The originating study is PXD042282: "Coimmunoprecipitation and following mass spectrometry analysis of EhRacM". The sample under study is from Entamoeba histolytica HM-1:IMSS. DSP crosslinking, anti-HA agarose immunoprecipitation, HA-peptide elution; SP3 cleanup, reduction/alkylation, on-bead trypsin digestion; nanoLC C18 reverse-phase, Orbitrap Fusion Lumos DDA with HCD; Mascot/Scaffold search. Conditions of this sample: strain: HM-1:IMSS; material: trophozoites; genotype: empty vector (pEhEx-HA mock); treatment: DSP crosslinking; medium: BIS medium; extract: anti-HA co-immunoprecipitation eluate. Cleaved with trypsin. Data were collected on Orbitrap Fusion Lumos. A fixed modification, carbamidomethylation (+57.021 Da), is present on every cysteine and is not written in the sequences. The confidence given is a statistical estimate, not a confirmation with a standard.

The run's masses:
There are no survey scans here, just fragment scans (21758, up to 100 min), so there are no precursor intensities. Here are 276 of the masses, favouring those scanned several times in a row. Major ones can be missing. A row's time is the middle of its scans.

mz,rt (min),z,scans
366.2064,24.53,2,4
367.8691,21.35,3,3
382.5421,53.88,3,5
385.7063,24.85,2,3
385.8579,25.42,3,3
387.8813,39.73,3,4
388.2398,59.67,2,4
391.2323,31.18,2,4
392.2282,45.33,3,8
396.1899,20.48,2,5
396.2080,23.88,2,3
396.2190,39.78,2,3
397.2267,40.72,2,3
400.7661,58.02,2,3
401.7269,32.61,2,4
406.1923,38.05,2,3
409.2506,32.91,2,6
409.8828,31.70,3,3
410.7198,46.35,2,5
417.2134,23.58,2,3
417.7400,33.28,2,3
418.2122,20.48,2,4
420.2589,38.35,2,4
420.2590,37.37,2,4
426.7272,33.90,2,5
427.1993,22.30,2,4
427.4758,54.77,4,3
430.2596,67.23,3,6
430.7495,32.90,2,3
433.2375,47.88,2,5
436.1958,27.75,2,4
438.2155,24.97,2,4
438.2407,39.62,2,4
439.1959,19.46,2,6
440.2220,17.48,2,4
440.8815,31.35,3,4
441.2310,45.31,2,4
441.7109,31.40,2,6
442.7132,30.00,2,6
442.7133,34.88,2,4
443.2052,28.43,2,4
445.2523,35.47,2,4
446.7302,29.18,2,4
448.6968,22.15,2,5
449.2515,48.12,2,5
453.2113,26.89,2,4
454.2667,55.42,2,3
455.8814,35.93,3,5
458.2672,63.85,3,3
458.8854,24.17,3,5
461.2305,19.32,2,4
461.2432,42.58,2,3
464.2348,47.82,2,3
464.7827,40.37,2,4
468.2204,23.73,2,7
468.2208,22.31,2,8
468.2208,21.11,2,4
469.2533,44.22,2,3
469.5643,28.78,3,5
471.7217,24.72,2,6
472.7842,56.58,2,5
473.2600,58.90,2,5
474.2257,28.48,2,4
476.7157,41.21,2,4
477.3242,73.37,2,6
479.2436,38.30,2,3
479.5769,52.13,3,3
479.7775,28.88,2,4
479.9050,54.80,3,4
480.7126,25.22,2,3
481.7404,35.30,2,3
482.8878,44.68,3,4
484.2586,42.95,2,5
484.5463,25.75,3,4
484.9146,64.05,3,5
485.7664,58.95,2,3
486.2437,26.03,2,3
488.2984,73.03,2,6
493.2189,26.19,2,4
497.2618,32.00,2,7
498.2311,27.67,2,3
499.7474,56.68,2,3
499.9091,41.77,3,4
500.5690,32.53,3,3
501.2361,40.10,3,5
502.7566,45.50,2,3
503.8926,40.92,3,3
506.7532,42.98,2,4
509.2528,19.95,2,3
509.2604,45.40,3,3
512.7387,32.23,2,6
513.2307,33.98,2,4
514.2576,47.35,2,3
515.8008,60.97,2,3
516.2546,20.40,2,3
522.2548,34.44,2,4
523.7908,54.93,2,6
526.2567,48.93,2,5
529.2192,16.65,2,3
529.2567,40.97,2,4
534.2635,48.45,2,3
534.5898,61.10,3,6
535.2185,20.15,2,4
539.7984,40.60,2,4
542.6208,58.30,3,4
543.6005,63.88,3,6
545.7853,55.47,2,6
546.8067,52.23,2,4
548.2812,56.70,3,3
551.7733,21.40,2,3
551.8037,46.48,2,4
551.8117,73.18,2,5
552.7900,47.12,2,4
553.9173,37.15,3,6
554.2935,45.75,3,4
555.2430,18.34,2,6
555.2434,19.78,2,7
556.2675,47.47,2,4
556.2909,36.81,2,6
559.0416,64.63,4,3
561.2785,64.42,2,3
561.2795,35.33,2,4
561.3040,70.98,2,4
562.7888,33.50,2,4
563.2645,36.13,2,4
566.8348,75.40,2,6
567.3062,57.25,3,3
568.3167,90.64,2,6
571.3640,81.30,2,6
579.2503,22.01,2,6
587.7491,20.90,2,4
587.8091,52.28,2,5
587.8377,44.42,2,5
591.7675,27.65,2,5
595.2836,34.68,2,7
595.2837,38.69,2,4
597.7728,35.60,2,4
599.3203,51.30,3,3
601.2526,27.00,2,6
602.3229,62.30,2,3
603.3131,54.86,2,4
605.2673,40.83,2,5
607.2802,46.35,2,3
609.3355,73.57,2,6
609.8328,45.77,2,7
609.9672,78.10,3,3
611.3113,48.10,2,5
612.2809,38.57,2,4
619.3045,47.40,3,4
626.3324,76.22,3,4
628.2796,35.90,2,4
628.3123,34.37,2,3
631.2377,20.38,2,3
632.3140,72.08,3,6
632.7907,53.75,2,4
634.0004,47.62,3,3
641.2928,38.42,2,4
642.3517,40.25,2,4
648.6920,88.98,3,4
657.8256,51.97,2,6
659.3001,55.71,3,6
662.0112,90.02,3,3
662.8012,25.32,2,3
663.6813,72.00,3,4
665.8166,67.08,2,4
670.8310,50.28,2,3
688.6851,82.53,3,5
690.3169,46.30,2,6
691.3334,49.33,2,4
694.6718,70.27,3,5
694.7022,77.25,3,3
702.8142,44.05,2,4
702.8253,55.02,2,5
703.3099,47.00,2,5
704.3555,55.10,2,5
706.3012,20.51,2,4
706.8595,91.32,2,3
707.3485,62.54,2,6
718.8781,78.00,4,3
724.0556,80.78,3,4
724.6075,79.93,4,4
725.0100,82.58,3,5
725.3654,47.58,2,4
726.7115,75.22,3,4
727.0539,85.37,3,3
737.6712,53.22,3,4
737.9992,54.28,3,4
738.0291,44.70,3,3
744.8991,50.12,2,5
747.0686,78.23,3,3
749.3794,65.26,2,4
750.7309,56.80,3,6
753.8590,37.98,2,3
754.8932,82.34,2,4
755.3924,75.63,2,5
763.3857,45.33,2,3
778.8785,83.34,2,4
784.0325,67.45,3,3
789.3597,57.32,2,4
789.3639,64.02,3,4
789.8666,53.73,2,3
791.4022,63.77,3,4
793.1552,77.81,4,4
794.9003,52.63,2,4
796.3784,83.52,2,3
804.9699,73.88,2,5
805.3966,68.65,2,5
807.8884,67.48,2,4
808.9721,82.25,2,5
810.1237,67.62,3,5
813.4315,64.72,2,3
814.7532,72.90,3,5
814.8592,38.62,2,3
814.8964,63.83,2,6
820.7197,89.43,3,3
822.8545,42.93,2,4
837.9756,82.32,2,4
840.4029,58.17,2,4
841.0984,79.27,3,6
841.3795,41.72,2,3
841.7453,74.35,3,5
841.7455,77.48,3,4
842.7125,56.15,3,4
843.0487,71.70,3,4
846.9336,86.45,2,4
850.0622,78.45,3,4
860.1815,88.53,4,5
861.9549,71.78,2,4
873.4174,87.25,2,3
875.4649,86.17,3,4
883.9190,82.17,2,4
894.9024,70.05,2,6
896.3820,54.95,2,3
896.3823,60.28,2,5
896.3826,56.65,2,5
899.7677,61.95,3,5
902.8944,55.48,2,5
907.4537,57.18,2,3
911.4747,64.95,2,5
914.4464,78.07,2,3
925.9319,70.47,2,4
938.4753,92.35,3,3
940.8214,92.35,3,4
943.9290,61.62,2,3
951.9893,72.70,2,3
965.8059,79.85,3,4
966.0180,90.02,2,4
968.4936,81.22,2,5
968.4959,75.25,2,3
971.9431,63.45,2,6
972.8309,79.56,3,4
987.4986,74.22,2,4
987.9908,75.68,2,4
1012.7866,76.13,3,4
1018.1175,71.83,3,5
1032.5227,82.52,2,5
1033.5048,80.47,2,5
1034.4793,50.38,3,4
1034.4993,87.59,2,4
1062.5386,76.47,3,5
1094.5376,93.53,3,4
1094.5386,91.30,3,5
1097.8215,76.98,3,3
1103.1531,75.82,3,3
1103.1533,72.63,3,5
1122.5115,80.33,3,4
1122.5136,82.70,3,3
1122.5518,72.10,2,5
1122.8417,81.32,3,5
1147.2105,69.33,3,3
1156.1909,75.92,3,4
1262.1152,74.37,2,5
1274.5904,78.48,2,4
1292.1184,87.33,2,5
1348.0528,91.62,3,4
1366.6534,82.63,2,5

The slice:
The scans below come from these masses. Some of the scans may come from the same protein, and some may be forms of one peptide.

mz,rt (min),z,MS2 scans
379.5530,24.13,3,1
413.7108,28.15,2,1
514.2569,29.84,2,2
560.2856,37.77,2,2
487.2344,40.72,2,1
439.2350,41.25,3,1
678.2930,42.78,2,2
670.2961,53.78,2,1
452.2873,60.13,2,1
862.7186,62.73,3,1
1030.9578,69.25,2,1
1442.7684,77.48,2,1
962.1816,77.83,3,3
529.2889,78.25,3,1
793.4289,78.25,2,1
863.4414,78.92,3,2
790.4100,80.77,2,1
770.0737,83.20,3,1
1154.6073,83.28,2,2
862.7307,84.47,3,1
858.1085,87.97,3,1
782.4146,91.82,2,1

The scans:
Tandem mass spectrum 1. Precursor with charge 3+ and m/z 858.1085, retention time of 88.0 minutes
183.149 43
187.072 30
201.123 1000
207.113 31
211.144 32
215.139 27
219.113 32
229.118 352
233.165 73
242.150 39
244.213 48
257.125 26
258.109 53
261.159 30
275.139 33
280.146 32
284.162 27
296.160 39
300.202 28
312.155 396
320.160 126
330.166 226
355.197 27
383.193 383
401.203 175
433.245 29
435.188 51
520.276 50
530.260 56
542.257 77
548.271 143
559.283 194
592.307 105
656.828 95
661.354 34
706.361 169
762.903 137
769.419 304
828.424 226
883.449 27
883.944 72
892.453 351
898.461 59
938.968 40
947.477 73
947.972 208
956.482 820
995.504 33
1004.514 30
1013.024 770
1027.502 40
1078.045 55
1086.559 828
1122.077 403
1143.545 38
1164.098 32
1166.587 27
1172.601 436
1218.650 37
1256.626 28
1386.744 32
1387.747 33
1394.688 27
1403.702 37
Peaks accounted for: internal-PI-CO 183.149 | a2 201.123 | internal-PI 211.144 | internal-IT 215.139 | internal-AF 219.113 | b2 229.118 | internal-FI-CO 233.165 | internal-IQ 242.150 | internal-QQ 257.125 | internal-FI 261.159 | y5(2+) 280.146 | b3-H2O 312.155 | internal-TAF 320.160 | b3 330.166 | b4-H2O 383.193 | b4 401.203 | internal-ITAF 433.245 | a5 520.276 | b5-H2O 530.260 | y5-NH3 542.257 | b5 548.271 | y5 559.283 | y10(2+) 592.307 | y11(2+) 656.828 | b6 661.354 | y12(2+) 706.361 | y13(2+) 762.903 | y7 769.419 | y14(2+) 828.424 | y15-H2O(2+) 883.449 | y15-NH3(2+) 883.944 | y15(2+) 892.453 | y8 898.461 | y16-H2O(2+) 947.477 | y16-NH3(2+) 947.972 | y16(2+) 956.482 | y17-NH3(2+) 1004.514 | y17(2+) 1013.024 | y9 1027.502 | y18-NH3(2+) 1078.045 | y18(2+) 1086.559 | y19(2+) 1122.077 | y20-NH3(2+) 1164.098 | y10-NH3 1166.587 | y20(2+) 1172.601 | y12-NH3 1394.688
ID: DITAFIQQMLVEREEPIPASER 99%
From: Actin-related protein 3, putative (EHI_198930, C4LWT9)

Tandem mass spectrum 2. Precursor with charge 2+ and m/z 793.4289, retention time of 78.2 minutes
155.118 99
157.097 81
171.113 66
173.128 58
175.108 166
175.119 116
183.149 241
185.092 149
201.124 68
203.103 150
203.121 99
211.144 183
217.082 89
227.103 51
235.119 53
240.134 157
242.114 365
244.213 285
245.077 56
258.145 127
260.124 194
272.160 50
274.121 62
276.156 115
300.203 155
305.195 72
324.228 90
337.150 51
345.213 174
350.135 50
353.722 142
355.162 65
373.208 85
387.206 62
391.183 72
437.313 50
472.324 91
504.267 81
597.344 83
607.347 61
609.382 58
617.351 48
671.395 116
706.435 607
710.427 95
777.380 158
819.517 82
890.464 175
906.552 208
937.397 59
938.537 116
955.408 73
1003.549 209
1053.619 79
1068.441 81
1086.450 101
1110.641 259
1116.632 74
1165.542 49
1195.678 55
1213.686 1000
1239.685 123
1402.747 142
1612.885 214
Peaks accounted for: a2 217.082 | b2 245.077 | y2-H2O 258.145 | y2 276.156 | internal-PIL 324.228 | b3-H2O 355.162 | internal-LLC 387.206 | y3 391.183 | internal-PILL 437.313 | y4 504.267 | internal-PILLC 597.344 | y10(2+) 607.347 | y5 617.351 | y11(2+) 671.395 | internal-PILLCI 710.427 | y6 777.380 | y7 890.464 | y8 1003.549 | y9 1116.632 | b10 1195.678 | y10 1213.686
ID: DEKPILLCILDEK 99%
From: Nucleoplasmin-like domain-containing protein (EHI_099720, C4M6H5)
Probably co-isolated: TTGIVMDSGDGVSHTVPIYEGFSLPHAILR, charge 4, m/z 793.15; its peaks: y1 175.119 | b2 203.103 | b3 260.124 | b4 373.208 | y4 472.324 | y5 609.382 | y6 706.435 | y7 819.517 | y8 906.552 | y9 1053.619 | y10 1110.641 | y11 1239.685 | y12 1402.747 | y14 1612.885

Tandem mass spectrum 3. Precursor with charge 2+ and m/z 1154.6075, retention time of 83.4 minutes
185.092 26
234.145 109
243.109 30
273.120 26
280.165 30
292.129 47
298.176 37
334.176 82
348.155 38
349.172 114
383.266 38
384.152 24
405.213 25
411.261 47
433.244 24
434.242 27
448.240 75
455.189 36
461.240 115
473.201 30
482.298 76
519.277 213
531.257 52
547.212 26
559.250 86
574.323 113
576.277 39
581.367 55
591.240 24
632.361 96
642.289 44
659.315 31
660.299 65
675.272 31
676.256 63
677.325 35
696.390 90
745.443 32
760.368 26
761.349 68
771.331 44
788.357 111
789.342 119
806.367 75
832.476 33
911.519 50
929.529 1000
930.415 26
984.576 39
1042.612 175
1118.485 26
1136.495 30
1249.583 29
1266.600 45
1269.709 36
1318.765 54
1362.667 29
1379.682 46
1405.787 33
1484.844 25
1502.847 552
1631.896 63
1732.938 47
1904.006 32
Peaks accounted for: internal-PS 185.092 | y2 234.145 | internal-AGN 243.109 | internal-GNT 273.120 | internal-IPS-H2O 280.165 | internal-GYA 292.129 | internal-IPS 298.176 | b3 334.176 | internal-PSY 348.155 | y3 349.172 | b4 405.213 | internal-LIPS 411.261 | y4 448.240 | internal-PSYL 461.240 | internal-PSLIA 482.298 | y5 519.277 | b6-NH3 559.250 | internal-PSYLI 574.323 | b6 576.277 | internal-PSLIAV 581.367 | y6 632.361 | b7-H2O 659.315 | b7-NH3 660.299 | b7 677.325 | y7 745.443 | b8-H2O 788.357 | b8-NH3 789.342 | b8 806.367 | y8 832.476 | y9-H2O 911.519 | y9 929.529 | y10 1042.612 | b11-NH3 1136.495 | b12-NH3 1249.583 | b12 1266.600 | y12 1318.765 | b13-NH3 1362.667 | b13 1379.682 | y13 1405.787 | y14-H2O 1484.844 | y14 1502.847 | y15 1631.896 | y16 1732.938 | y18 1904.006
ID: IGYAGNTEPSYLIPSLIAVDSK 99%
From: Actin-related protein 3, putative (EHI_198930, C4LWT9)

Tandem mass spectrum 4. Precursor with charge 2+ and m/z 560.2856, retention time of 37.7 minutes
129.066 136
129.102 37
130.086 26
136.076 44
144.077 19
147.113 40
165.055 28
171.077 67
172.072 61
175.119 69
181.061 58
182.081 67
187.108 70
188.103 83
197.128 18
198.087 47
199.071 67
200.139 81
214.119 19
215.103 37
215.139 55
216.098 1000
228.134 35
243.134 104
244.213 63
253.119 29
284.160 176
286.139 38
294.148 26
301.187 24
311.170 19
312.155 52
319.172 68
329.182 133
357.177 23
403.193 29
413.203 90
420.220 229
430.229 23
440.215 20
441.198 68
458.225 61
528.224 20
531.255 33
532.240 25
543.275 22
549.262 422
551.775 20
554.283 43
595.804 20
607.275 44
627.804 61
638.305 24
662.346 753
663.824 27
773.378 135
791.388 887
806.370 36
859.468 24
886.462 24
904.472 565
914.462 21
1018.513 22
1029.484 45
Peaks accounted for: y1 175.119 | a2 188.103 | b2-H2O 198.087 | b2-NH3 199.071 | internal-NI-CO 200.139 | internal-IE-CO 215.139 | b2 216.098 | internal-NI 228.134 | internal-IE 243.134 | a3 301.187 | b3-H2O 311.170 | b3-NH3 312.155 | y3 319.172 | b3 329.182 | internal-NIE 357.177 | y4-NH3 403.193 | y4 420.220 | a4 430.229 | b4-H2O 440.215 | b4-NH3 441.198 | b4 458.225 | y5-H2O 531.255 | y5-NH3 532.240 | y5 549.262 | parent-NH3(2+) 551.775 | b5-NH3 554.283 | y6 662.346 | y7-H2O 773.378 | y7 791.388 | y8-H2O 886.462 | y8 904.472 | y9 1018.513
ID: TNIEIETGSR 99%
From: Nucleoplasmin-like domain-containing protein (EHI_099720, C4M6H5)

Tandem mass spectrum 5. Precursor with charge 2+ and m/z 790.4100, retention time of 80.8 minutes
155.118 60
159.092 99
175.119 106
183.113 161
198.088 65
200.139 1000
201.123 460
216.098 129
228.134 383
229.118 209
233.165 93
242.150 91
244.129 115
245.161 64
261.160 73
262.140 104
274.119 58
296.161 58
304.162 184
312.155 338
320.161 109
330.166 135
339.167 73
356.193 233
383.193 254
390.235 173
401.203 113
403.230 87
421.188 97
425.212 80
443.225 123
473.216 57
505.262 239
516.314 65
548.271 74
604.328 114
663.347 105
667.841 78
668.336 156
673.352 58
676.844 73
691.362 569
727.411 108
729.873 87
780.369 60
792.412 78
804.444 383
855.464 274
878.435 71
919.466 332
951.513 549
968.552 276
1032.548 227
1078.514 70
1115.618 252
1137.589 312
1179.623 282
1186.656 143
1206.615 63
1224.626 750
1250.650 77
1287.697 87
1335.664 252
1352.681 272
Compared with scan 1, this peptide measures about 992.50 Da lighter. Shared peaks include scan 1's b2, b3, b4 and b5.
Peaks accounted for: y1 175.119 | a2 201.123 | b2 229.118 | y2 304.162 | b3-H2O 312.155 | internal-TAF 320.161 | b3 330.166 | b4-H2O 383.193 | b4 401.203 | y3 403.230 | y4 516.314 | b5 548.271 | y5 663.347 | y11-NH3(2+) 667.841 | y6-CH4SO 727.411 | y7-CH4SO 855.464 | y7 919.466 | y8-CH4SO 968.552 | y8 1032.548 | y9-CH4SO 1115.618 | y9 1179.623 | y10-CH4SO 1186.656 | y10 1250.650 | y11-CH4SO 1287.697
ID: DITAFIQQM(+15.99)LVER 99%
From: Actin-related protein 3, putative (EHI_198930, C4LWT9)

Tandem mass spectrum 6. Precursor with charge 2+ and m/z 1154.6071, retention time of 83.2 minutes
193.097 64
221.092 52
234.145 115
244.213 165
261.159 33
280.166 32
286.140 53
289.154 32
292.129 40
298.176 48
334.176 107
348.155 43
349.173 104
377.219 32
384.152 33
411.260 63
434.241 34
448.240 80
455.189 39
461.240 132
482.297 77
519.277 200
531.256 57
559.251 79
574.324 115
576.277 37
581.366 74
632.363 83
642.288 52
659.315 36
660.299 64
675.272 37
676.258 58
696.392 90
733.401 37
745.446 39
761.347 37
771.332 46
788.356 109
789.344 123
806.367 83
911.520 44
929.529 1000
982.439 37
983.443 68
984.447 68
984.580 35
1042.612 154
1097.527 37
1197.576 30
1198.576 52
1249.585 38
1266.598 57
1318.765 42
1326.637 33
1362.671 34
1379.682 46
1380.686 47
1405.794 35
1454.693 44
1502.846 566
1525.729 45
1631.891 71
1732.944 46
Same precursor as scan 3 and at about the same time. Recurring here: that scan's y7, y9, y10, y12, y13, y14, y15 and y16.
Peaks accounted for: internal-GY-CO 193.097 | internal-GY 221.092 | y2 234.145 | internal-IPS-H2O 280.166 | internal-AVD 286.140 | internal-GYA 292.129 | internal-IPS 298.176 | b3 334.176 | internal-PSY 348.155 | y3 349.173 | internal-LIPS 411.260 | y4 448.240 | internal-PSYL 461.240 | internal-PSLIA 482.297 | y5 519.277 | b6-NH3 559.251 | internal-PSYLI 574.324 | b6 576.277 | internal-PSLIAV 581.366 | y6 632.363 | b7-H2O 659.315 | b7-NH3 660.299 | y7 745.446 | b8-H2O 788.356 | b8-NH3 789.344 | b8 806.367 | y9-H2O 911.520 | y9 929.529 | y10 1042.612 | b12-NH3 1249.585 | b12 1266.598 | y12 1318.765 | b13 1379.682 | b13+i 1380.686 | y13 1405.794 | y14 1502.846 | y15 1631.891 | y16 1732.944
ID: IGYAGNTEPSYLIPSLIAVDSK 99%
From: Actin-related protein 3, putative (EHI_198930, C4LWT9)

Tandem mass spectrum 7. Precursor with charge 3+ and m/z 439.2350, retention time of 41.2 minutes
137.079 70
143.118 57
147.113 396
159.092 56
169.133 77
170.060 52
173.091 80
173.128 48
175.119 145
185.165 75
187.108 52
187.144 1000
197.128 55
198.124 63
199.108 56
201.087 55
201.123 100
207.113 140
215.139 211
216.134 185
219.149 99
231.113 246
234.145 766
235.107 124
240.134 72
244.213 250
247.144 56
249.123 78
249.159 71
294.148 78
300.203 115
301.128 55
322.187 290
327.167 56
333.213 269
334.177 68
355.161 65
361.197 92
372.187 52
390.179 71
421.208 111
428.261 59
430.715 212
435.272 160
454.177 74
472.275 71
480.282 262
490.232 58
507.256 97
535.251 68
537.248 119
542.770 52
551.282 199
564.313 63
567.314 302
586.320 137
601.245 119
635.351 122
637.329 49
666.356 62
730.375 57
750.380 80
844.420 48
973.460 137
Peaks accounted for: y1 147.113 | internal-VS 187.108 | a2 187.144 | b2-H2O 197.128 | internal-SF-CO 207.113 | b2 215.139 | y2-H2O 216.134 | internal-FV-CO 219.149 | y2 234.145 | internal-SF 235.107 | internal-FV 247.144 | y3 333.213 | internal-SFV 334.177 | internal-KEN 372.187 | internal-SFVS 421.208 | b4 472.275 | y4 480.282 | internal-KENY 535.251 | y9-NH3(2+) 542.770 | y9(2+) 551.282 | y5 567.314 | b5 586.320 | y6 730.375 | y7 844.420 | y8 973.460
ID: TIKENYSFVSK 99%
From: Actin-related protein 3, putative (EHI_198930, C4LWT9)
Probably co-isolated: QDAEIFR, charge 2, m/z 439.72; its peaks: y1 175.119 | y2 322.187 | y3 435.272 | y4 564.313 | y5 635.351 | y6 750.380

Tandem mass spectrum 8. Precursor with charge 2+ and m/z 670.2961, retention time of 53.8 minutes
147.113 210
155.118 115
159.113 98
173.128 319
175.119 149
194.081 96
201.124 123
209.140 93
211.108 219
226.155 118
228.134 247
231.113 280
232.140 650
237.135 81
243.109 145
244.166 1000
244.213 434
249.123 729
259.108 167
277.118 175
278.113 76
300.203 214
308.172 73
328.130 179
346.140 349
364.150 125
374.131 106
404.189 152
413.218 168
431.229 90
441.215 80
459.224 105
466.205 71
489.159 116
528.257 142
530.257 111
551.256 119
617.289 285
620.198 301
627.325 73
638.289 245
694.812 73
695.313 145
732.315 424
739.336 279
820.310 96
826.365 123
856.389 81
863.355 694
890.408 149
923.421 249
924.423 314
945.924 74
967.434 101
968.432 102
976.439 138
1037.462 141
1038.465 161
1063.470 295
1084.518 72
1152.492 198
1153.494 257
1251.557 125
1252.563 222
Peaks accounted for: y1 147.113 | y2-H2O 226.155 | y2 244.166 | a2 249.123 | b2-H2O 259.108 | b2 277.118 | b3-H2O 346.140 | b3 364.150 | internal-DSGN 374.131 | b4-H2O 459.224 | y5 530.257 | y6 617.289 | y7 732.315 | y8 863.355 | y9 976.439 | y10 1063.470
ID: EFSIMDSGNDPK 99%
From: Actin-related protein 3, putative (EHI_198930, C4LWT9)
Probably co-isolated: VQGYGLHVDNPSTSFGDGR, charge 3, m/z 669.32; its peaks: y1 175.119 | b2 228.134 | y2 232.140 | y4 404.189 | y5 551.256 | y6 638.289 | y7 739.336 | y8 826.365 | y9 923.421 | y10 1037.462 | y11 1152.492 | y12 1251.557

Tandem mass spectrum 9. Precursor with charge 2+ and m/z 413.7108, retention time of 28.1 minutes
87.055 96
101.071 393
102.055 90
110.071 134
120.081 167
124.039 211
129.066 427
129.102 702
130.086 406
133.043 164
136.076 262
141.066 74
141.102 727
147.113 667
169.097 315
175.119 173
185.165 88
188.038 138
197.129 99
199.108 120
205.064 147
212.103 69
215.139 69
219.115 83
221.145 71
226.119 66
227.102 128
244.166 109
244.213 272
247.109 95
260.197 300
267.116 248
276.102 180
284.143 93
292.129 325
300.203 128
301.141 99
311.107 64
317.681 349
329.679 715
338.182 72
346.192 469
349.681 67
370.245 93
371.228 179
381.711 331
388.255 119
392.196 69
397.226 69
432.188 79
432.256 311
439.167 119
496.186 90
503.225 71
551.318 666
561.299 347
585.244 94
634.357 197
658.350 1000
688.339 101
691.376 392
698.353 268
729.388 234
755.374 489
Peaks accounted for: a2 101.071 | b2 129.066 | y1-H2O 129.102 | y1-NH3 130.086 | imm(Y) 136.076 | y1 147.113 | b3-CH4SO 212.103 | y2 260.197 | b3 276.102 | y5-CH4SO(2+) 317.681 | y5(2+) 349.681 | y3-H2O 370.245 | y3-NH3 371.228 | parent-CH4SO(2+) 381.711 | y3 388.255 | b4 439.167 | internal-GM(+15.99)YQ 496.186 | b5-CH4SO 503.225 | y4 551.318 | y5-CH4SO 634.357 | y6-CH4SO 691.376 | y5 698.353 | y6 755.374
ID: AGM(+15.99)YQIK 99%
From: Nucleoplasmin-like domain-containing protein (EHI_099720, C4M6H5)

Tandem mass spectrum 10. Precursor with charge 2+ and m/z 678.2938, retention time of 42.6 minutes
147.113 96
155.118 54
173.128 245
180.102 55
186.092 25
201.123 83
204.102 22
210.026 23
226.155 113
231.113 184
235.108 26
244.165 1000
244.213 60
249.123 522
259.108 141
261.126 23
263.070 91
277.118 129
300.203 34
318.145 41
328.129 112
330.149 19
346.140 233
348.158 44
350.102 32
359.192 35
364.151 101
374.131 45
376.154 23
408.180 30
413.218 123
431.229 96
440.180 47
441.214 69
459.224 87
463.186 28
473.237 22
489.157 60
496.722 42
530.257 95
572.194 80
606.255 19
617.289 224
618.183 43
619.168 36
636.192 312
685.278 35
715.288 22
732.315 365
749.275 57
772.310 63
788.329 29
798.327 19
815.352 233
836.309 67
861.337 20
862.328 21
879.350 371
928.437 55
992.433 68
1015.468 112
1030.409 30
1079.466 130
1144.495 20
Compared with scan 8, the neutral mass is about 16.00 Da heavier. The peaks in common include that scan's b2, b3, y1, y2, y5, y6 and y7. Shifted by that mass: scan 8's y8 to 879.350, y9 to 992.433, y10 to 1079.466.
Peaks accounted for: y1 147.113 | internal-SI-CO 173.128 | internal-SI 201.123 | y2-H2O 226.155 | internal-FS 235.108 | y2 244.165 | a2 249.123 | b2-H2O 259.108 | internal-IM(+15.99) 261.126 | internal-M(+15.99)D 263.070 | b2 277.118 | internal-SIM(+15.99)-H2O 330.149 | b3-H2O 346.140 | internal-SIM(+15.99) 348.158 | internal-M(+15.99)DS 350.102 | y3 359.192 | b3 364.151 | internal-DSGN 374.131 | internal-IM(+15.99)D 376.154 | y8-CH4SO(2+) 408.180 | y8(2+) 440.180 | b4-H2O 459.224 | internal-SIM(+15.99)D 463.186 | y4 473.237 | y9(2+) 496.722 | y5 530.257 | b5-H2O 606.255 | y6 617.289 | y7-NH3 715.288 | y7 732.315 | y8-CH4SO 815.352 | y8-H2O 861.337 | y8-NH3 862.328 | y8 879.350 | y9-CH4SO 928.437 | y9 992.433 | y10-CH4SO 1015.468 | y10 1079.466
ID: EFSIM(+15.99)DSGNDPK 99%
From: Actin-related protein 3, putative (EHI_198930, C4LWT9)

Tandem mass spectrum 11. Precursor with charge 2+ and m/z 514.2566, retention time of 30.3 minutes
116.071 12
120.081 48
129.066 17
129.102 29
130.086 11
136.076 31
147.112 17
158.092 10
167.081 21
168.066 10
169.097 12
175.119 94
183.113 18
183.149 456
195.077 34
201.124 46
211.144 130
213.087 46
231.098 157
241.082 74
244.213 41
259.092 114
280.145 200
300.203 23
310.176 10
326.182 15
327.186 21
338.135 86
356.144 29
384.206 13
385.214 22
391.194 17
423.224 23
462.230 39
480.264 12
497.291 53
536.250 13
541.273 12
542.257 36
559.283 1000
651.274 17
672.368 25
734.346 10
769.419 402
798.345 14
Compared with scan 1, the neutral mass is about 1544.81 Da lighter. Shared peaks include that scan's y5, y5(2+) and y7.
Peaks accounted for: y1-NH3 158.092 | internal-PA 169.097 | y1 175.119 | internal-PI-CO 183.149 | internal-PI 211.144 | a2 231.098 | b2-H2O 241.082 | b2 259.092 | y5(2+) 280.145 | b3-H2O 338.135 | b3 356.144 | y7(2+) 385.214 | y3 391.194 | y4 462.230 | y5-H2O 541.273 | y5-NH3 542.257 | y5 559.283 | y6 672.368 | y7 769.419
ID: EEPIPASER 99%
From: Actin-related protein 3, putative (EHI_198930, C4LWT9)

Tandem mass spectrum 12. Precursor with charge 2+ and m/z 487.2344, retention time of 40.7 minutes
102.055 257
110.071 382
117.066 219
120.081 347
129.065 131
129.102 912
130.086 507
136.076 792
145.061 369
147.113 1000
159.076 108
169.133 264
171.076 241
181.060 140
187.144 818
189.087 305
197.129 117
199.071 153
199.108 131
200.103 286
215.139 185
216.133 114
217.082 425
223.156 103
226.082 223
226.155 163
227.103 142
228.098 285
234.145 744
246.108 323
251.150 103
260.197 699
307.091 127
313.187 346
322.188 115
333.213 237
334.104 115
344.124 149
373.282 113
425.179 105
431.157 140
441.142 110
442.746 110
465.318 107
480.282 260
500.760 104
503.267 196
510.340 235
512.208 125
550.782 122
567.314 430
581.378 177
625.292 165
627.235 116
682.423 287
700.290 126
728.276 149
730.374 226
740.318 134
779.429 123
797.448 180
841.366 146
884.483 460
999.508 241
Against scan 7, the neutral mass is about 342.23 Da lighter. Recurring here: scan 7's y1, y2, y3, y4, y5 and y6.
Peaks accounted for: a1 102.055 | imm(F) 120.081 | y1-H2O 129.102 | y1-NH3 130.086 | imm(Y) 136.076 | y1 147.113 | y2-H2O 216.133 | b2-H2O 226.082 | y2 234.145 | y3 333.213 | y4 480.282 | y5 567.314 | y6 730.374 | b6 740.318
ID: ENYSFVSK 99%
From: Actin-related protein 3, putative (EHI_198930, C4LWT9)
Probably co-isolated: SGTITDSDTAHIIK, charge 3, m/z 486.92; its peaks: b2 145.061 | b3 246.108 | y2 260.197 | y3 373.282 | y4 510.340 | y5 581.378 | y6 682.423 | y7 797.448 | y8 884.483 | y9 999.508

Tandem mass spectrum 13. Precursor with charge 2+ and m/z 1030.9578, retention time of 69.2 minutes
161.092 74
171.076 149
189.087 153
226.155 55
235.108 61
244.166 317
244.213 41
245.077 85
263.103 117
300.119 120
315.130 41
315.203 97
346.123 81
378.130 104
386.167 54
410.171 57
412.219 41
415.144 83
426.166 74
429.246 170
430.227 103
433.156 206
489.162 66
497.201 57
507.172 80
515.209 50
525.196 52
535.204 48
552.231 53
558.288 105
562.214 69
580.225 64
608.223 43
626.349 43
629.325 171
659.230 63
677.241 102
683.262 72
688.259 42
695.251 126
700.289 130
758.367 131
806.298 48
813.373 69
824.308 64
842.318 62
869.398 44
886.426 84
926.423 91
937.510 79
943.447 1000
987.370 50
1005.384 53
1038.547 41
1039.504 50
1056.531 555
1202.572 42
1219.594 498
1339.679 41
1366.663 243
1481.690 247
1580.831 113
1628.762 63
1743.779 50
Peaks accounted for: a2 161.092 | b2-H2O 171.076 | b2 189.087 | y2-H2O 226.155 | internal-DF-CO 235.108 | y2 244.166 | internal-ED 245.077 | internal-DF 263.103 | b3-H2O 300.119 | internal-GQE 315.130 | y3 315.203 | internal-TED 346.123 | internal-DFD 378.130 | internal-GQEA 386.167 | internal-FDF 410.171 | y4-NH3 412.219 | b4-H2O 415.144 | internal-DFY 426.166 | y4 429.246 | b4 433.156 | internal-EDFD 507.172 | internal-DFDF 525.196 | a5 552.231 | y5 558.288 | b5-H2O 562.214 | b5 580.225 | y6 629.325 | b6-H2O 677.241 | b6 695.251 | y7 758.367 | b7-H2O 824.308 | b7 842.318 | y8-NH3 869.398 | y8 886.426 | y9-NH3 926.423 | y9 943.447 | b8-H2O 987.370 | b8 1005.384 | y10-NH3 1039.504 | y10 1056.531 | y11-NH3 1202.572 | y11 1219.594 | y12 1366.663 | y13 1481.690 | y14 1628.762 | y15 1743.779
ID: STEDFDFYIGQEAENAPK 99%
From: Actin-related protein 3, putative (EHI_198930, C4LWT9)

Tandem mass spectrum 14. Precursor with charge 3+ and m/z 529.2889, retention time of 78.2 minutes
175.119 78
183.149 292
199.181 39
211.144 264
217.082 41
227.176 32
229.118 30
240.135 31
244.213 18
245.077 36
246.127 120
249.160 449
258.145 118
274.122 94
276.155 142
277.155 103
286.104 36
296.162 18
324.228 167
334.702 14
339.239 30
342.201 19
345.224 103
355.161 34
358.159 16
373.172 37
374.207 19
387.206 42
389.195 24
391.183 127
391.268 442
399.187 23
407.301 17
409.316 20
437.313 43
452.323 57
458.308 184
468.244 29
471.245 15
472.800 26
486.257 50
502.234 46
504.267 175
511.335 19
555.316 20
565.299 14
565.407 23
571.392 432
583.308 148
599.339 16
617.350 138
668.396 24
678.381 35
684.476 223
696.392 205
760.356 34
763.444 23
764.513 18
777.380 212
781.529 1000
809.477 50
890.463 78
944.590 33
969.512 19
The same neutral mass as scan 2, at another charge and at about the same time. Recurring here: that scan's b2, y2, y3, y4, y5, y6 and y7.
Peaks accounted for: a2 217.082 | b2 245.077 | y2-H2O 258.145 | y2 276.155 | internal-PIL 324.228 | internal-KPI 339.239 | internal-ILD 342.201 | b3-H2O 355.161 | internal-LDE 358.159 | b3 373.172 | internal-LLC 387.206 | y6(2+) 389.195 | y3 391.183 | internal-PILL 437.313 | internal-KPIL 452.323 | internal-ILDE 471.245 | y4-H2O 486.257 | internal-CILD 502.234 | y4 504.267 | a5 555.316 | b5-H2O 565.299 | b5 583.308 | y5-H2O 599.339 | y5 617.350 | a6 668.396 | b6-H2O 678.381 | b6 696.392 | y6-NH3 760.356 | y6 777.380 | b7 809.477 | y7 890.463 | b8 969.512
ID: DEKPILLCILDEK 99%
From: Nucleoplasmin-like domain-containing protein (EHI_099720, C4M6H5)

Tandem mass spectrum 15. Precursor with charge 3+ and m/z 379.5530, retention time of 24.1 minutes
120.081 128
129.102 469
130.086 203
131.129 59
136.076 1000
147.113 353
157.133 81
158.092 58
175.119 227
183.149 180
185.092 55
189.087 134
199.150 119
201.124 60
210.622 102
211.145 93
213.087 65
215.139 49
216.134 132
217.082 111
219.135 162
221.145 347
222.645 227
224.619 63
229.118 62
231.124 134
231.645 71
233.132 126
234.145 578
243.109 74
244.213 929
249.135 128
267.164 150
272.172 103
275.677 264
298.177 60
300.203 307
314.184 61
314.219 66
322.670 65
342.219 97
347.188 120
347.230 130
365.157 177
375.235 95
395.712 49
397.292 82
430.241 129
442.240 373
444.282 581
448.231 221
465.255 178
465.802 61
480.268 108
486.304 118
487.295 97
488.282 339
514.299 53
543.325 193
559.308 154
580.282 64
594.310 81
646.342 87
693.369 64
Peaks accounted for: y1-H2O 129.102 | y1-NH3 130.086 | y1 147.113 | y2-H2O 216.134 | y4(2+) 222.645 | b4-NH3(2+) 224.619 | b4(2+) 233.132 | y2 234.145 | b2-NH3 249.135 | internal-PIS 298.177 | b6(2+) 347.188 | y3 347.230 | b7(2+) 395.712 | y4 444.282 | b4-NH3 448.231 | b4 465.255 | y5 559.308 | b6 693.369
ID: KHQAIDPISK 99%
From: Actin-related protein 3, putative (EHI_198930, C4LWT9)

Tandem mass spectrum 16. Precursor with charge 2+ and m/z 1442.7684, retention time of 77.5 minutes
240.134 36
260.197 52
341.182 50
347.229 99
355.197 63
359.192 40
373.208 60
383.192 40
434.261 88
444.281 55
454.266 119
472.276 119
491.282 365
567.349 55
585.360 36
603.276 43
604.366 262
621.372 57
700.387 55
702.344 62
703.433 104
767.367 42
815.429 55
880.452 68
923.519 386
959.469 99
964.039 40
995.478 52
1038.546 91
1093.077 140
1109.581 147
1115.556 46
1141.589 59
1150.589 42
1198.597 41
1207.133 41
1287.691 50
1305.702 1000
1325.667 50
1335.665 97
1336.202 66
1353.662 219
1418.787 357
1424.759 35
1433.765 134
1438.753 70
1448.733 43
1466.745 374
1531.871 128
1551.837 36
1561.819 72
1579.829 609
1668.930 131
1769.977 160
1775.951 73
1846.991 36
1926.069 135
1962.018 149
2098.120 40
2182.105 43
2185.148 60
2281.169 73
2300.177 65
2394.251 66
Peaks accounted for: y2 260.197 | y3 347.229 | b4-H2O 355.197 | internal-TGTV 359.192 | b4 373.208 | internal-PVAD 383.192 | y4 434.261 | a5 444.281 | b5-H2O 454.266 | b5 472.276 | y5 491.282 | b6-H2O 567.349 | b6 585.360 | internal-PVADGY 603.276 | y6 604.366 | b7 700.387 | y7 703.433 | y9 923.519 | b10 959.469 | y10 1038.546 | y22(2+) 1093.077 | y11 1109.581 | b12 1115.556 | y23-H2O(2+) 1141.589 | y23(2+) 1150.589 | b13-H2O 1198.597 | y24(2+) 1207.133 | y13-H2O 1287.691 | y13 1305.702 | a14 1325.667 | b14 1353.662 | y14 1418.787 | parent-H2O(2+) 1433.765 | a15 1438.753 | b15-H2O 1448.733 | b15 1466.745 | y15 1531.871 | a16 1551.837 | b16-H2O 1561.819 | b16 1579.829 | y16 1668.930 | y17 1769.977 | b18 1775.951 | b19 1846.991 | y19 1926.069 | b20 1962.018 | y21 2098.120 | b22 2182.105 | y22 2185.148 | b23 2281.169 | y23 2300.177 | b24 2394.251
ID: LTGTVIDSGDGVTHIIPVADGYVIGSSIK 99%
From: Actin-related protein 3, putative (EHI_198930, C4LWT9)

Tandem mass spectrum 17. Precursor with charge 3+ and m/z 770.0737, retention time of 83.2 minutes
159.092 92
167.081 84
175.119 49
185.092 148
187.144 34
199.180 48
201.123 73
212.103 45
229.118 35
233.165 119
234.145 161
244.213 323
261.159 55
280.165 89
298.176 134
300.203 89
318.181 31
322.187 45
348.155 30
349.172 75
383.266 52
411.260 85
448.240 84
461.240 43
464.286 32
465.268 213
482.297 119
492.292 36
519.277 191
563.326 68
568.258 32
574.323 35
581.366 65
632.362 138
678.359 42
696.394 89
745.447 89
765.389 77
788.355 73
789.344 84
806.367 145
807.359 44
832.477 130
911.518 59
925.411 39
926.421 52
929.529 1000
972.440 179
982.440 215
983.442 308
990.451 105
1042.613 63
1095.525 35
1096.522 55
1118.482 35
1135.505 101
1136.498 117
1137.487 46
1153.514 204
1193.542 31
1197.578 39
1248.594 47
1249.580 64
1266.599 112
The same neutral mass as scan 6, in a different charge state and at about the same time. The peaks in common include that scan's y2, y3, y4, y5, y6, y7, y9 and y10.
Peaks accounted for: internal-PS-H2O 167.081 | internal-PS 185.092 | internal-SL 201.123 | y2 234.145 | internal-IPS-H2O 280.165 | internal-IPS 298.176 | internal-PSY 348.155 | y3 349.172 | internal-LIPS 411.260 | y4 448.240 | internal-PSYL 461.240 | y9(2+) 465.268 | internal-PSLIA 482.297 | y5 519.277 | internal-PSYLI 574.323 | internal-PSLIAV 581.366 | y6 632.362 | y7 745.447 | b8-H2O 788.355 | b8-NH3 789.344 | b8 806.367 | y8 832.477 | y9-H2O 911.518 | y9 929.529 | b10-H2O 972.440 | b10 990.451 | y10 1042.613 | b11-H2O 1135.505 | b11-NH3 1136.498 | b11 1153.514 | b12-H2O 1248.594 | b12-NH3 1249.580 | b12 1266.599
ID: IGYAGNTEPSYLIPSLIAVDSK 99%
From: Actin-related protein 3, putative (EHI_198930, C4LWT9)

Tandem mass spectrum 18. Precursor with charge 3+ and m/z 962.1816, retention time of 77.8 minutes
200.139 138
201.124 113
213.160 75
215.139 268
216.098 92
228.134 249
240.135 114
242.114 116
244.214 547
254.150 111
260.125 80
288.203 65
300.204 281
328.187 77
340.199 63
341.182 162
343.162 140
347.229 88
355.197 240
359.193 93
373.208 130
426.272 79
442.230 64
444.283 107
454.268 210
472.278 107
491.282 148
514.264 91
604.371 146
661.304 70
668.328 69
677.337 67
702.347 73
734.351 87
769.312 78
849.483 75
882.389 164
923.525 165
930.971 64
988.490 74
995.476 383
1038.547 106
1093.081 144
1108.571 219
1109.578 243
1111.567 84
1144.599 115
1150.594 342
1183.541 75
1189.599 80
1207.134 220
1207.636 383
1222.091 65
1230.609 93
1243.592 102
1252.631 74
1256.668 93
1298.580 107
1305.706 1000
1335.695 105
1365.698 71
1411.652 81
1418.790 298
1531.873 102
Same neutral mass as scan 16, at another charge and at about the same time. Recurring here: that scan's y10, y11, y13, y14, y15, y22(2+), y23(2+) and y24(2+).
Peaks accounted for: internal-TV 201.124 | internal-VI 213.160 | b2 215.139 | internal-TGT-H2O 242.114 | b3-H2O 254.150 | internal-TGT 260.125 | internal-VID 328.187 | internal-VADG 343.162 | y3 347.229 | b4-H2O 355.197 | internal-TGTV 359.193 | b4 373.208 | a5 444.283 | b5-H2O 454.268 | b5 472.278 | y5 491.282 | y6 604.371 | b14-H2O(2+) 668.328 | b14(2+) 677.337 | y9 923.525 | y10 1038.547 | y22(2+) 1093.081 | y11 1109.578 | y23(2+) 1150.594 | y24(2+) 1207.134 | y24(2+)+i 1207.636 | y25(2+) 1256.668 | y13 1305.706 | y27(2+) 1335.695 | y14 1418.790 | y15 1531.873
ID: LTGTVIDSGDGVTHIIPVADGYVIGSSIK 99%
From: Actin-related protein 3, putative (EHI_198930, C4LWT9)

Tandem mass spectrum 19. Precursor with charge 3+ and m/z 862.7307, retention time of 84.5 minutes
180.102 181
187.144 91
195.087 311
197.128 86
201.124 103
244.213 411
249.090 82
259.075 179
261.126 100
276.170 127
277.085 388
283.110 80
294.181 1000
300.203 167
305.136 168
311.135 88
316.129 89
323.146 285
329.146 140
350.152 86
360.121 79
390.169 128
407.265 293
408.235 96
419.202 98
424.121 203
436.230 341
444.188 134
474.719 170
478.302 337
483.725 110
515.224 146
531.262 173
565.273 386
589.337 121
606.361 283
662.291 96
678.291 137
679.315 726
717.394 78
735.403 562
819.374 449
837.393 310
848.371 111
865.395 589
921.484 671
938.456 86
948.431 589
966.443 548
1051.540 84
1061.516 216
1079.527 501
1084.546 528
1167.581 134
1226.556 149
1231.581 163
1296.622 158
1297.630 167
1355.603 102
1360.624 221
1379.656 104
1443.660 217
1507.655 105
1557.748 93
Peaks accounted for: b2 195.087 | internal-M(+15.99)E-CO 249.090 | internal-M(+15.99)E-H2O 259.075 | internal-LM(+15.99) 261.126 | y2-H2O 276.170 | internal-M(+15.99)E 277.085 | y2 294.181 | b3-H2O 305.136 | internal-EQA-H2O 311.135 | internal-WE 316.129 | b3 323.146 | internal-EQA 329.146 | internal-YW 350.152 | internal-LM(+15.99)E 390.169 | y3 407.265 | a4 408.235 | b4-NH3 419.202 | internal-M(+15.99)EM(+15.99) 424.121 | b4 436.230 | internal-WEQ 444.188 | b8-H2O(2+) 474.719 | y4 478.302 | b8(2+) 483.725 | internal-WEQA 515.224 | b9-H2O(2+) 531.262 | b5 565.273 | y5-NH3 589.337 | y5 606.361 | b6-NH3 662.291 | b6 679.315 | y6-H2O 717.394 | y6 735.403 | b7-NH3 848.371 | b7 865.395 | y7 921.484 | b8-H2O 948.431 | b8 966.443 | b9-H2O 1061.516 | b9 1079.527 | y8 1084.546 | y9-CH4SO 1167.581 | b10 1226.556 | y9 1231.581 | y10-CH4SO 1296.622 | y10-CH4SO+i 1297.630 | b11 1355.603 | y10 1360.624 | y11-CH4SO 1443.660 | y11 1507.655
ID: HGQIENWTLM(+15.99)EM(+15.99)YWEQAIFK 99%
From: Actin-related protein 3, putative (EHI_198930, C4LWT9)

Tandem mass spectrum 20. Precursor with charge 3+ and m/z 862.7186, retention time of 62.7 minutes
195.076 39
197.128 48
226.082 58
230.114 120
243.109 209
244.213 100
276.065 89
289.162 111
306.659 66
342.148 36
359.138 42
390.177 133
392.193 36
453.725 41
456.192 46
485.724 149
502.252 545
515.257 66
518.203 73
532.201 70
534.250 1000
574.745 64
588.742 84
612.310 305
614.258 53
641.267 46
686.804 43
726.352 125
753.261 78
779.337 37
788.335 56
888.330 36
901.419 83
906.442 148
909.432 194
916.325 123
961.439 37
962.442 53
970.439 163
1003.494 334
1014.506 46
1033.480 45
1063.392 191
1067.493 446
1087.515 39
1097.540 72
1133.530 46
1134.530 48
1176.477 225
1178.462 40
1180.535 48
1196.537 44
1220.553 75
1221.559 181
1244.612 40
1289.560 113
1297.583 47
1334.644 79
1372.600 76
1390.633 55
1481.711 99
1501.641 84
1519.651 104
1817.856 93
Peaks accounted for: b2 276.065 | y2 289.162 | y5(2+) 306.659 | internal-PPM(+15.99) 342.148 | internal-PM(+15.99)N 359.138 | y8-CH4SO(2+) 453.725 | internal-PPM(+15.99)N 456.192 | y8(2+) 485.724 | y9-CH4SO(2+) 502.252 | y4 515.257 | b8(2+) 532.201 | y9(2+) 534.250 | b9(2+) 588.742 | y5 612.310 | internal-PQDHY 641.267 | b11-H2O(2+) 686.804 | y6 726.352 | b6 753.261 | internal-PQDHYF 788.335 | a7 888.330 | y8-CH4SO 906.442 | b7 916.325 | y8 970.439 | y9-CH4SO 1003.494 | b8 1063.392 | y9 1067.493 | b9 1176.477 | y10 1196.537 | b10 1289.560 | y11 1297.583 | b11-H2O 1372.600 | b12-H2O 1501.641 | b12 1519.651
ID: CDPQDHYFLLTEPPM(+15.99)NPPENR 99%
From: Actin-related protein 3, putative (EHI_198930, C4LWT9)

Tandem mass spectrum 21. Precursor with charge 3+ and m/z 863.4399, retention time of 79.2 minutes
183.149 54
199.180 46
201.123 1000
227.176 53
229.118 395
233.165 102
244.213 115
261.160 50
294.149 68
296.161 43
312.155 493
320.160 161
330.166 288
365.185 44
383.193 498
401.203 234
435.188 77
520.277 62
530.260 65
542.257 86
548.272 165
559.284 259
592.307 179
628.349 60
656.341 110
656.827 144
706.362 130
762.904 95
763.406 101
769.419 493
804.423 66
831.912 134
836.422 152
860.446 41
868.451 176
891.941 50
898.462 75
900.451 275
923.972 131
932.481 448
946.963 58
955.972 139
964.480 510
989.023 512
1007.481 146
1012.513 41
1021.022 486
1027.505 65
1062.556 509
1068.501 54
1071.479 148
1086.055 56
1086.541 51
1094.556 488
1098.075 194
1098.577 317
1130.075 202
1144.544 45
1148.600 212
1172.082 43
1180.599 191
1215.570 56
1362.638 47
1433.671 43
Compared with scan 1, this peptide measures about 15.99 Da heavier. Recurring here: scan 1's y5, y7, y8, y9, y10(2+), y11(2+), y12(2+) and y13(2+). Moved by the same mass, divided by the ion's charge: that scan's y14(2+) to 836.422, y15(2+) to 900.451, y16(2+) to 964.480, y17(2+) to 1021.022, y18(2+) to 1094.556.
Peaks accounted for: a2 201.123 | b2 229.118 | internal-FI-CO 233.165 | internal-FI 261.160 | b3-H2O 312.155 | internal-TAF 320.160 | b3 330.166 | b4-H2O 383.193 | b4 401.203 | a5 520.277 | b5-H2O 530.260 | y5-NH3 542.257 | b5 548.272 | y5 559.284 | y10(2+) 592.307 | y11(2+) 656.827 | y12(2+) 706.362 | y13(2+) 762.904 | y13(2+)+i 763.406 | y7 769.419 | y14-CH4SO(2+) 804.423 | y14(2+) 836.422 | y15-CH4SO(2+) 868.451 | y15-NH3(2+) 891.941 | y8 898.462 | y15(2+) 900.451 | y16-CH4SO(2+) 932.481 | y16-NH3(2+) 955.972 | y16(2+) 964.480 | y17-CH4SO(2+) 989.023 | y17-NH3(2+) 1012.513 | y17(2+) 1021.022 | y9 1027.505 | y18-CH4SO(2+) 1062.556 | y18(2+) 1094.556 | y19-CH4SO(2+) 1098.075 | y19-CH4SO(2+)+i 1098.577 | y19(2+) 1130.075 | y20-CH4SO(2+) 1148.600 | y20-NH3(2+) 1172.082 | y20(2+) 1180.599
ID: DITAFIQQM(+15.99)LVEREEPIPASER 99%
From: Actin-related protein 3, putative (EHI_198930, C4LWT9)

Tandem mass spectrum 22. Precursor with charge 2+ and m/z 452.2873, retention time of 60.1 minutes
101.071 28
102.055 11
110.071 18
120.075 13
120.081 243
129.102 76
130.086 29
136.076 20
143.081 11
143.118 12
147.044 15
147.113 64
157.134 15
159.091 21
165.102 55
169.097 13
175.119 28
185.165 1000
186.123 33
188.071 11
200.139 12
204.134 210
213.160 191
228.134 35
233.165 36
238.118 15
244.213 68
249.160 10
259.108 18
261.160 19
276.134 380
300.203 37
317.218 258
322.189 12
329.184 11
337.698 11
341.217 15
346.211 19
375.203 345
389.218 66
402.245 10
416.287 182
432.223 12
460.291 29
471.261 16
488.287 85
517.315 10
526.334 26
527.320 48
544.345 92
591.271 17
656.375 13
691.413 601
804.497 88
Peaks accounted for: imm(Q) 101.071 | imm(F) 120.081 | y1-H2O 129.102 | y1-NH3 130.086 | y1 147.113 | a2 185.165 | y2-H2O 186.123 | internal-QV-CO 200.139 | y2 204.134 | b2 213.160 | internal-QV 228.134 | internal-IF-CO 233.165 | internal-IF 261.160 | internal-FQ 276.134 | y3 317.218 | y6-NH3(2+) 337.698 | internal-QVI 341.217 | y6(2+) 346.211 | internal-FQV 375.203 | internal-IFQ 389.218 | y4 416.287 | a4 460.291 | b4-NH3 471.261 | b4 488.287 | y5-NH3 527.320 | y5 544.345 | y6 691.413 | y7 804.497
ID: VIFQVIGK 99%
From: Nucleoplasmin-like domain-containing protein (EHI_099720, C4M6H5)

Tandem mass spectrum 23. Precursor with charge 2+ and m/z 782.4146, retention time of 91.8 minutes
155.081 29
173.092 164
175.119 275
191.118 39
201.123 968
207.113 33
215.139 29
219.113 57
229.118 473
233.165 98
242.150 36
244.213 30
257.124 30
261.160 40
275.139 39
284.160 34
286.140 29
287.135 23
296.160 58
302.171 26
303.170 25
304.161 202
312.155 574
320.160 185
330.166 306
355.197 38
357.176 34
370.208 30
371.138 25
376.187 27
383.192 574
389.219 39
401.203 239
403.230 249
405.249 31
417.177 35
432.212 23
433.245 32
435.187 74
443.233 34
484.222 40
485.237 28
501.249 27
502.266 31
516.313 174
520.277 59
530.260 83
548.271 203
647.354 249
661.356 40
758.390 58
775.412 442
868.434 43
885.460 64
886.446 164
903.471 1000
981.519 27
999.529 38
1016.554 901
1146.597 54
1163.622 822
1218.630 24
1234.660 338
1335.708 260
Compared with scan 5, this peptide measures about 15.99 Da lighter. The peaks in common include scan 5's b2, b3, b4, b5, y1, y2, y3 and y4. Shifted by that mass: that scan's y5 to 647.354, y7 to 903.471, y8 to 1016.554, y9 to 1163.622, y10 to 1234.660.
Peaks accounted for: internal-TA-H2O 155.081 | internal-TA 173.092 | y1 175.119 | internal-AF-CO 191.118 | a2 201.123 | internal-IT 215.139 | internal-AF 219.113 | b2 229.118 | internal-FI-CO 233.165 | internal-IQ 242.150 | internal-QQ 257.124 | internal-FI 261.160 | y2-NH3 287.135 | a3 302.171 | y2 304.161 | b3-H2O 312.155 | internal-TAF 320.160 | b3 330.166 | internal-IQQ 370.208 | b4-H2O 383.192 | internal-FIQ 389.219 | b4 401.203 | y3 403.230 | internal-ITAF 433.245 | y7-H2O(2+) 443.233 | internal-IQQM 501.249 | y4 516.313 | a5 520.277 | b5-H2O 530.260 | b5 548.271 | y5 647.354 | b6 661.356 | y6-NH3 758.390 | y6 775.412 | y7-H2O 885.460 | y7-NH3 886.446 | y7 903.471 | y8-NH3 999.529 | y8 1016.554 | y9-NH3 1146.597 | y9 1163.622 | y10 1234.660 | y11 1335.708
ID: DITAFIQQMLVER 99%
From: Actin-related protein 3, putative (EHI_198930, C4LWT9)

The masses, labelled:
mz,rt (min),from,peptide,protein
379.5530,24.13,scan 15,KHQAIDPISK,"Actin-related protein 3, putative (C4LWT9)"
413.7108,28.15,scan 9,AGM(+15.99)YQIK,Nucleoplasmin-like domain-containing protein (C4M6H5)
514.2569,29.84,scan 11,EEPIPASER,"Actin-related protein 3, putative (C4LWT9)"
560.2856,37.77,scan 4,TNIEIETGSR,Nucleoplasmin-like domain-containing protein (C4M6H5)
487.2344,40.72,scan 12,ENYSFVSK,"Actin-related protein 3, putative (C4LWT9)"
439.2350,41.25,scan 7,TIKENYSFVSK,"Actin-related protein 3, putative (C4LWT9)"
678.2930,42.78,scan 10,EFSIM(+15.99)DSGNDPK,"Actin-related protein 3, putative (C4LWT9)"
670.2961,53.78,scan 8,EFSIMDSGNDPK,"Actin-related protein 3, putative (C4LWT9)"
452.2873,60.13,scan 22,VIFQVIGK,Nucleoplasmin-like domain-containing protein (C4M6H5)
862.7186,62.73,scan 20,CDPQDHYFLLTEPPM(+15.99)NPPENR,"Actin-related protein 3, putative (C4LWT9)"
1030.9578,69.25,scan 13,STEDFDFYIGQEAENAPK,"Actin-related protein 3, putative (C4LWT9)"
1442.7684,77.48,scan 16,LTGTVIDSGDGVTHIIPVADGYVIGSSIK,"Actin-related protein 3, putative (C4LWT9)"
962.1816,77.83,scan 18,LTGTVIDSGDGVTHIIPVADGYVIGSSIK,"Actin-related protein 3, putative (C4LWT9)"
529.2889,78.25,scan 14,DEKPILLCILDEK,Nucleoplasmin-like domain-containing protein (C4M6H5)
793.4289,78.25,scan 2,DEKPILLCILDEK,Nucleoplasmin-like domain-containing protein (C4M6H5)
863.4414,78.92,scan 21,DITAFIQQM(+15.99)LVEREEPIPASER,"Actin-related protein 3, putative (C4LWT9)"
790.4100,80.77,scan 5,DITAFIQQM(+15.99)LVER,"Actin-related protein 3, putative (C4LWT9)"
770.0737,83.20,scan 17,IGYAGNTEPSYLIPSLIAVDSK,"Actin-related protein 3, putative (C4LWT9)"
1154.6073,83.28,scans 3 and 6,IGYAGNTEPSYLIPSLIAVDSK,"Actin-related protein 3, putative (C4LWT9)"
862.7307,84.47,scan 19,HGQIENWTLM(+15.99)EM(+15.99)YWEQAIFK,"Actin-related protein 3, putative (C4LWT9)"
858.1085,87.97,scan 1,DITAFIQQMLVEREEPIPASER,"Actin-related protein 3, putative (C4LWT9)"
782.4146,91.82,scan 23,DITAFIQQMLVER,"Actin-related protein 3, putative (C4LWT9)"

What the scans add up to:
- Scans 1, 3, 5, 6, 7, 8, 10, 11, 12, 13, 15, 16, 17, 18, 19, 20, 21 and 23: 12 peptides of Actin-related protein 3, putative (EHI_198930, C4LWT9). These scans cover residues 18-39, 48-65, 75-94, 98-118, 160-188, 196-217, 223-233, 238-249 and 254-263 of its 416 residues.
- Scans 2, 4, 9, 14 and 22: 4 peptides of Nucleoplasmin-like domain-containing protein (EHI_099720, C4M6H5). These scans cover residues 50-87 of its 126 residues.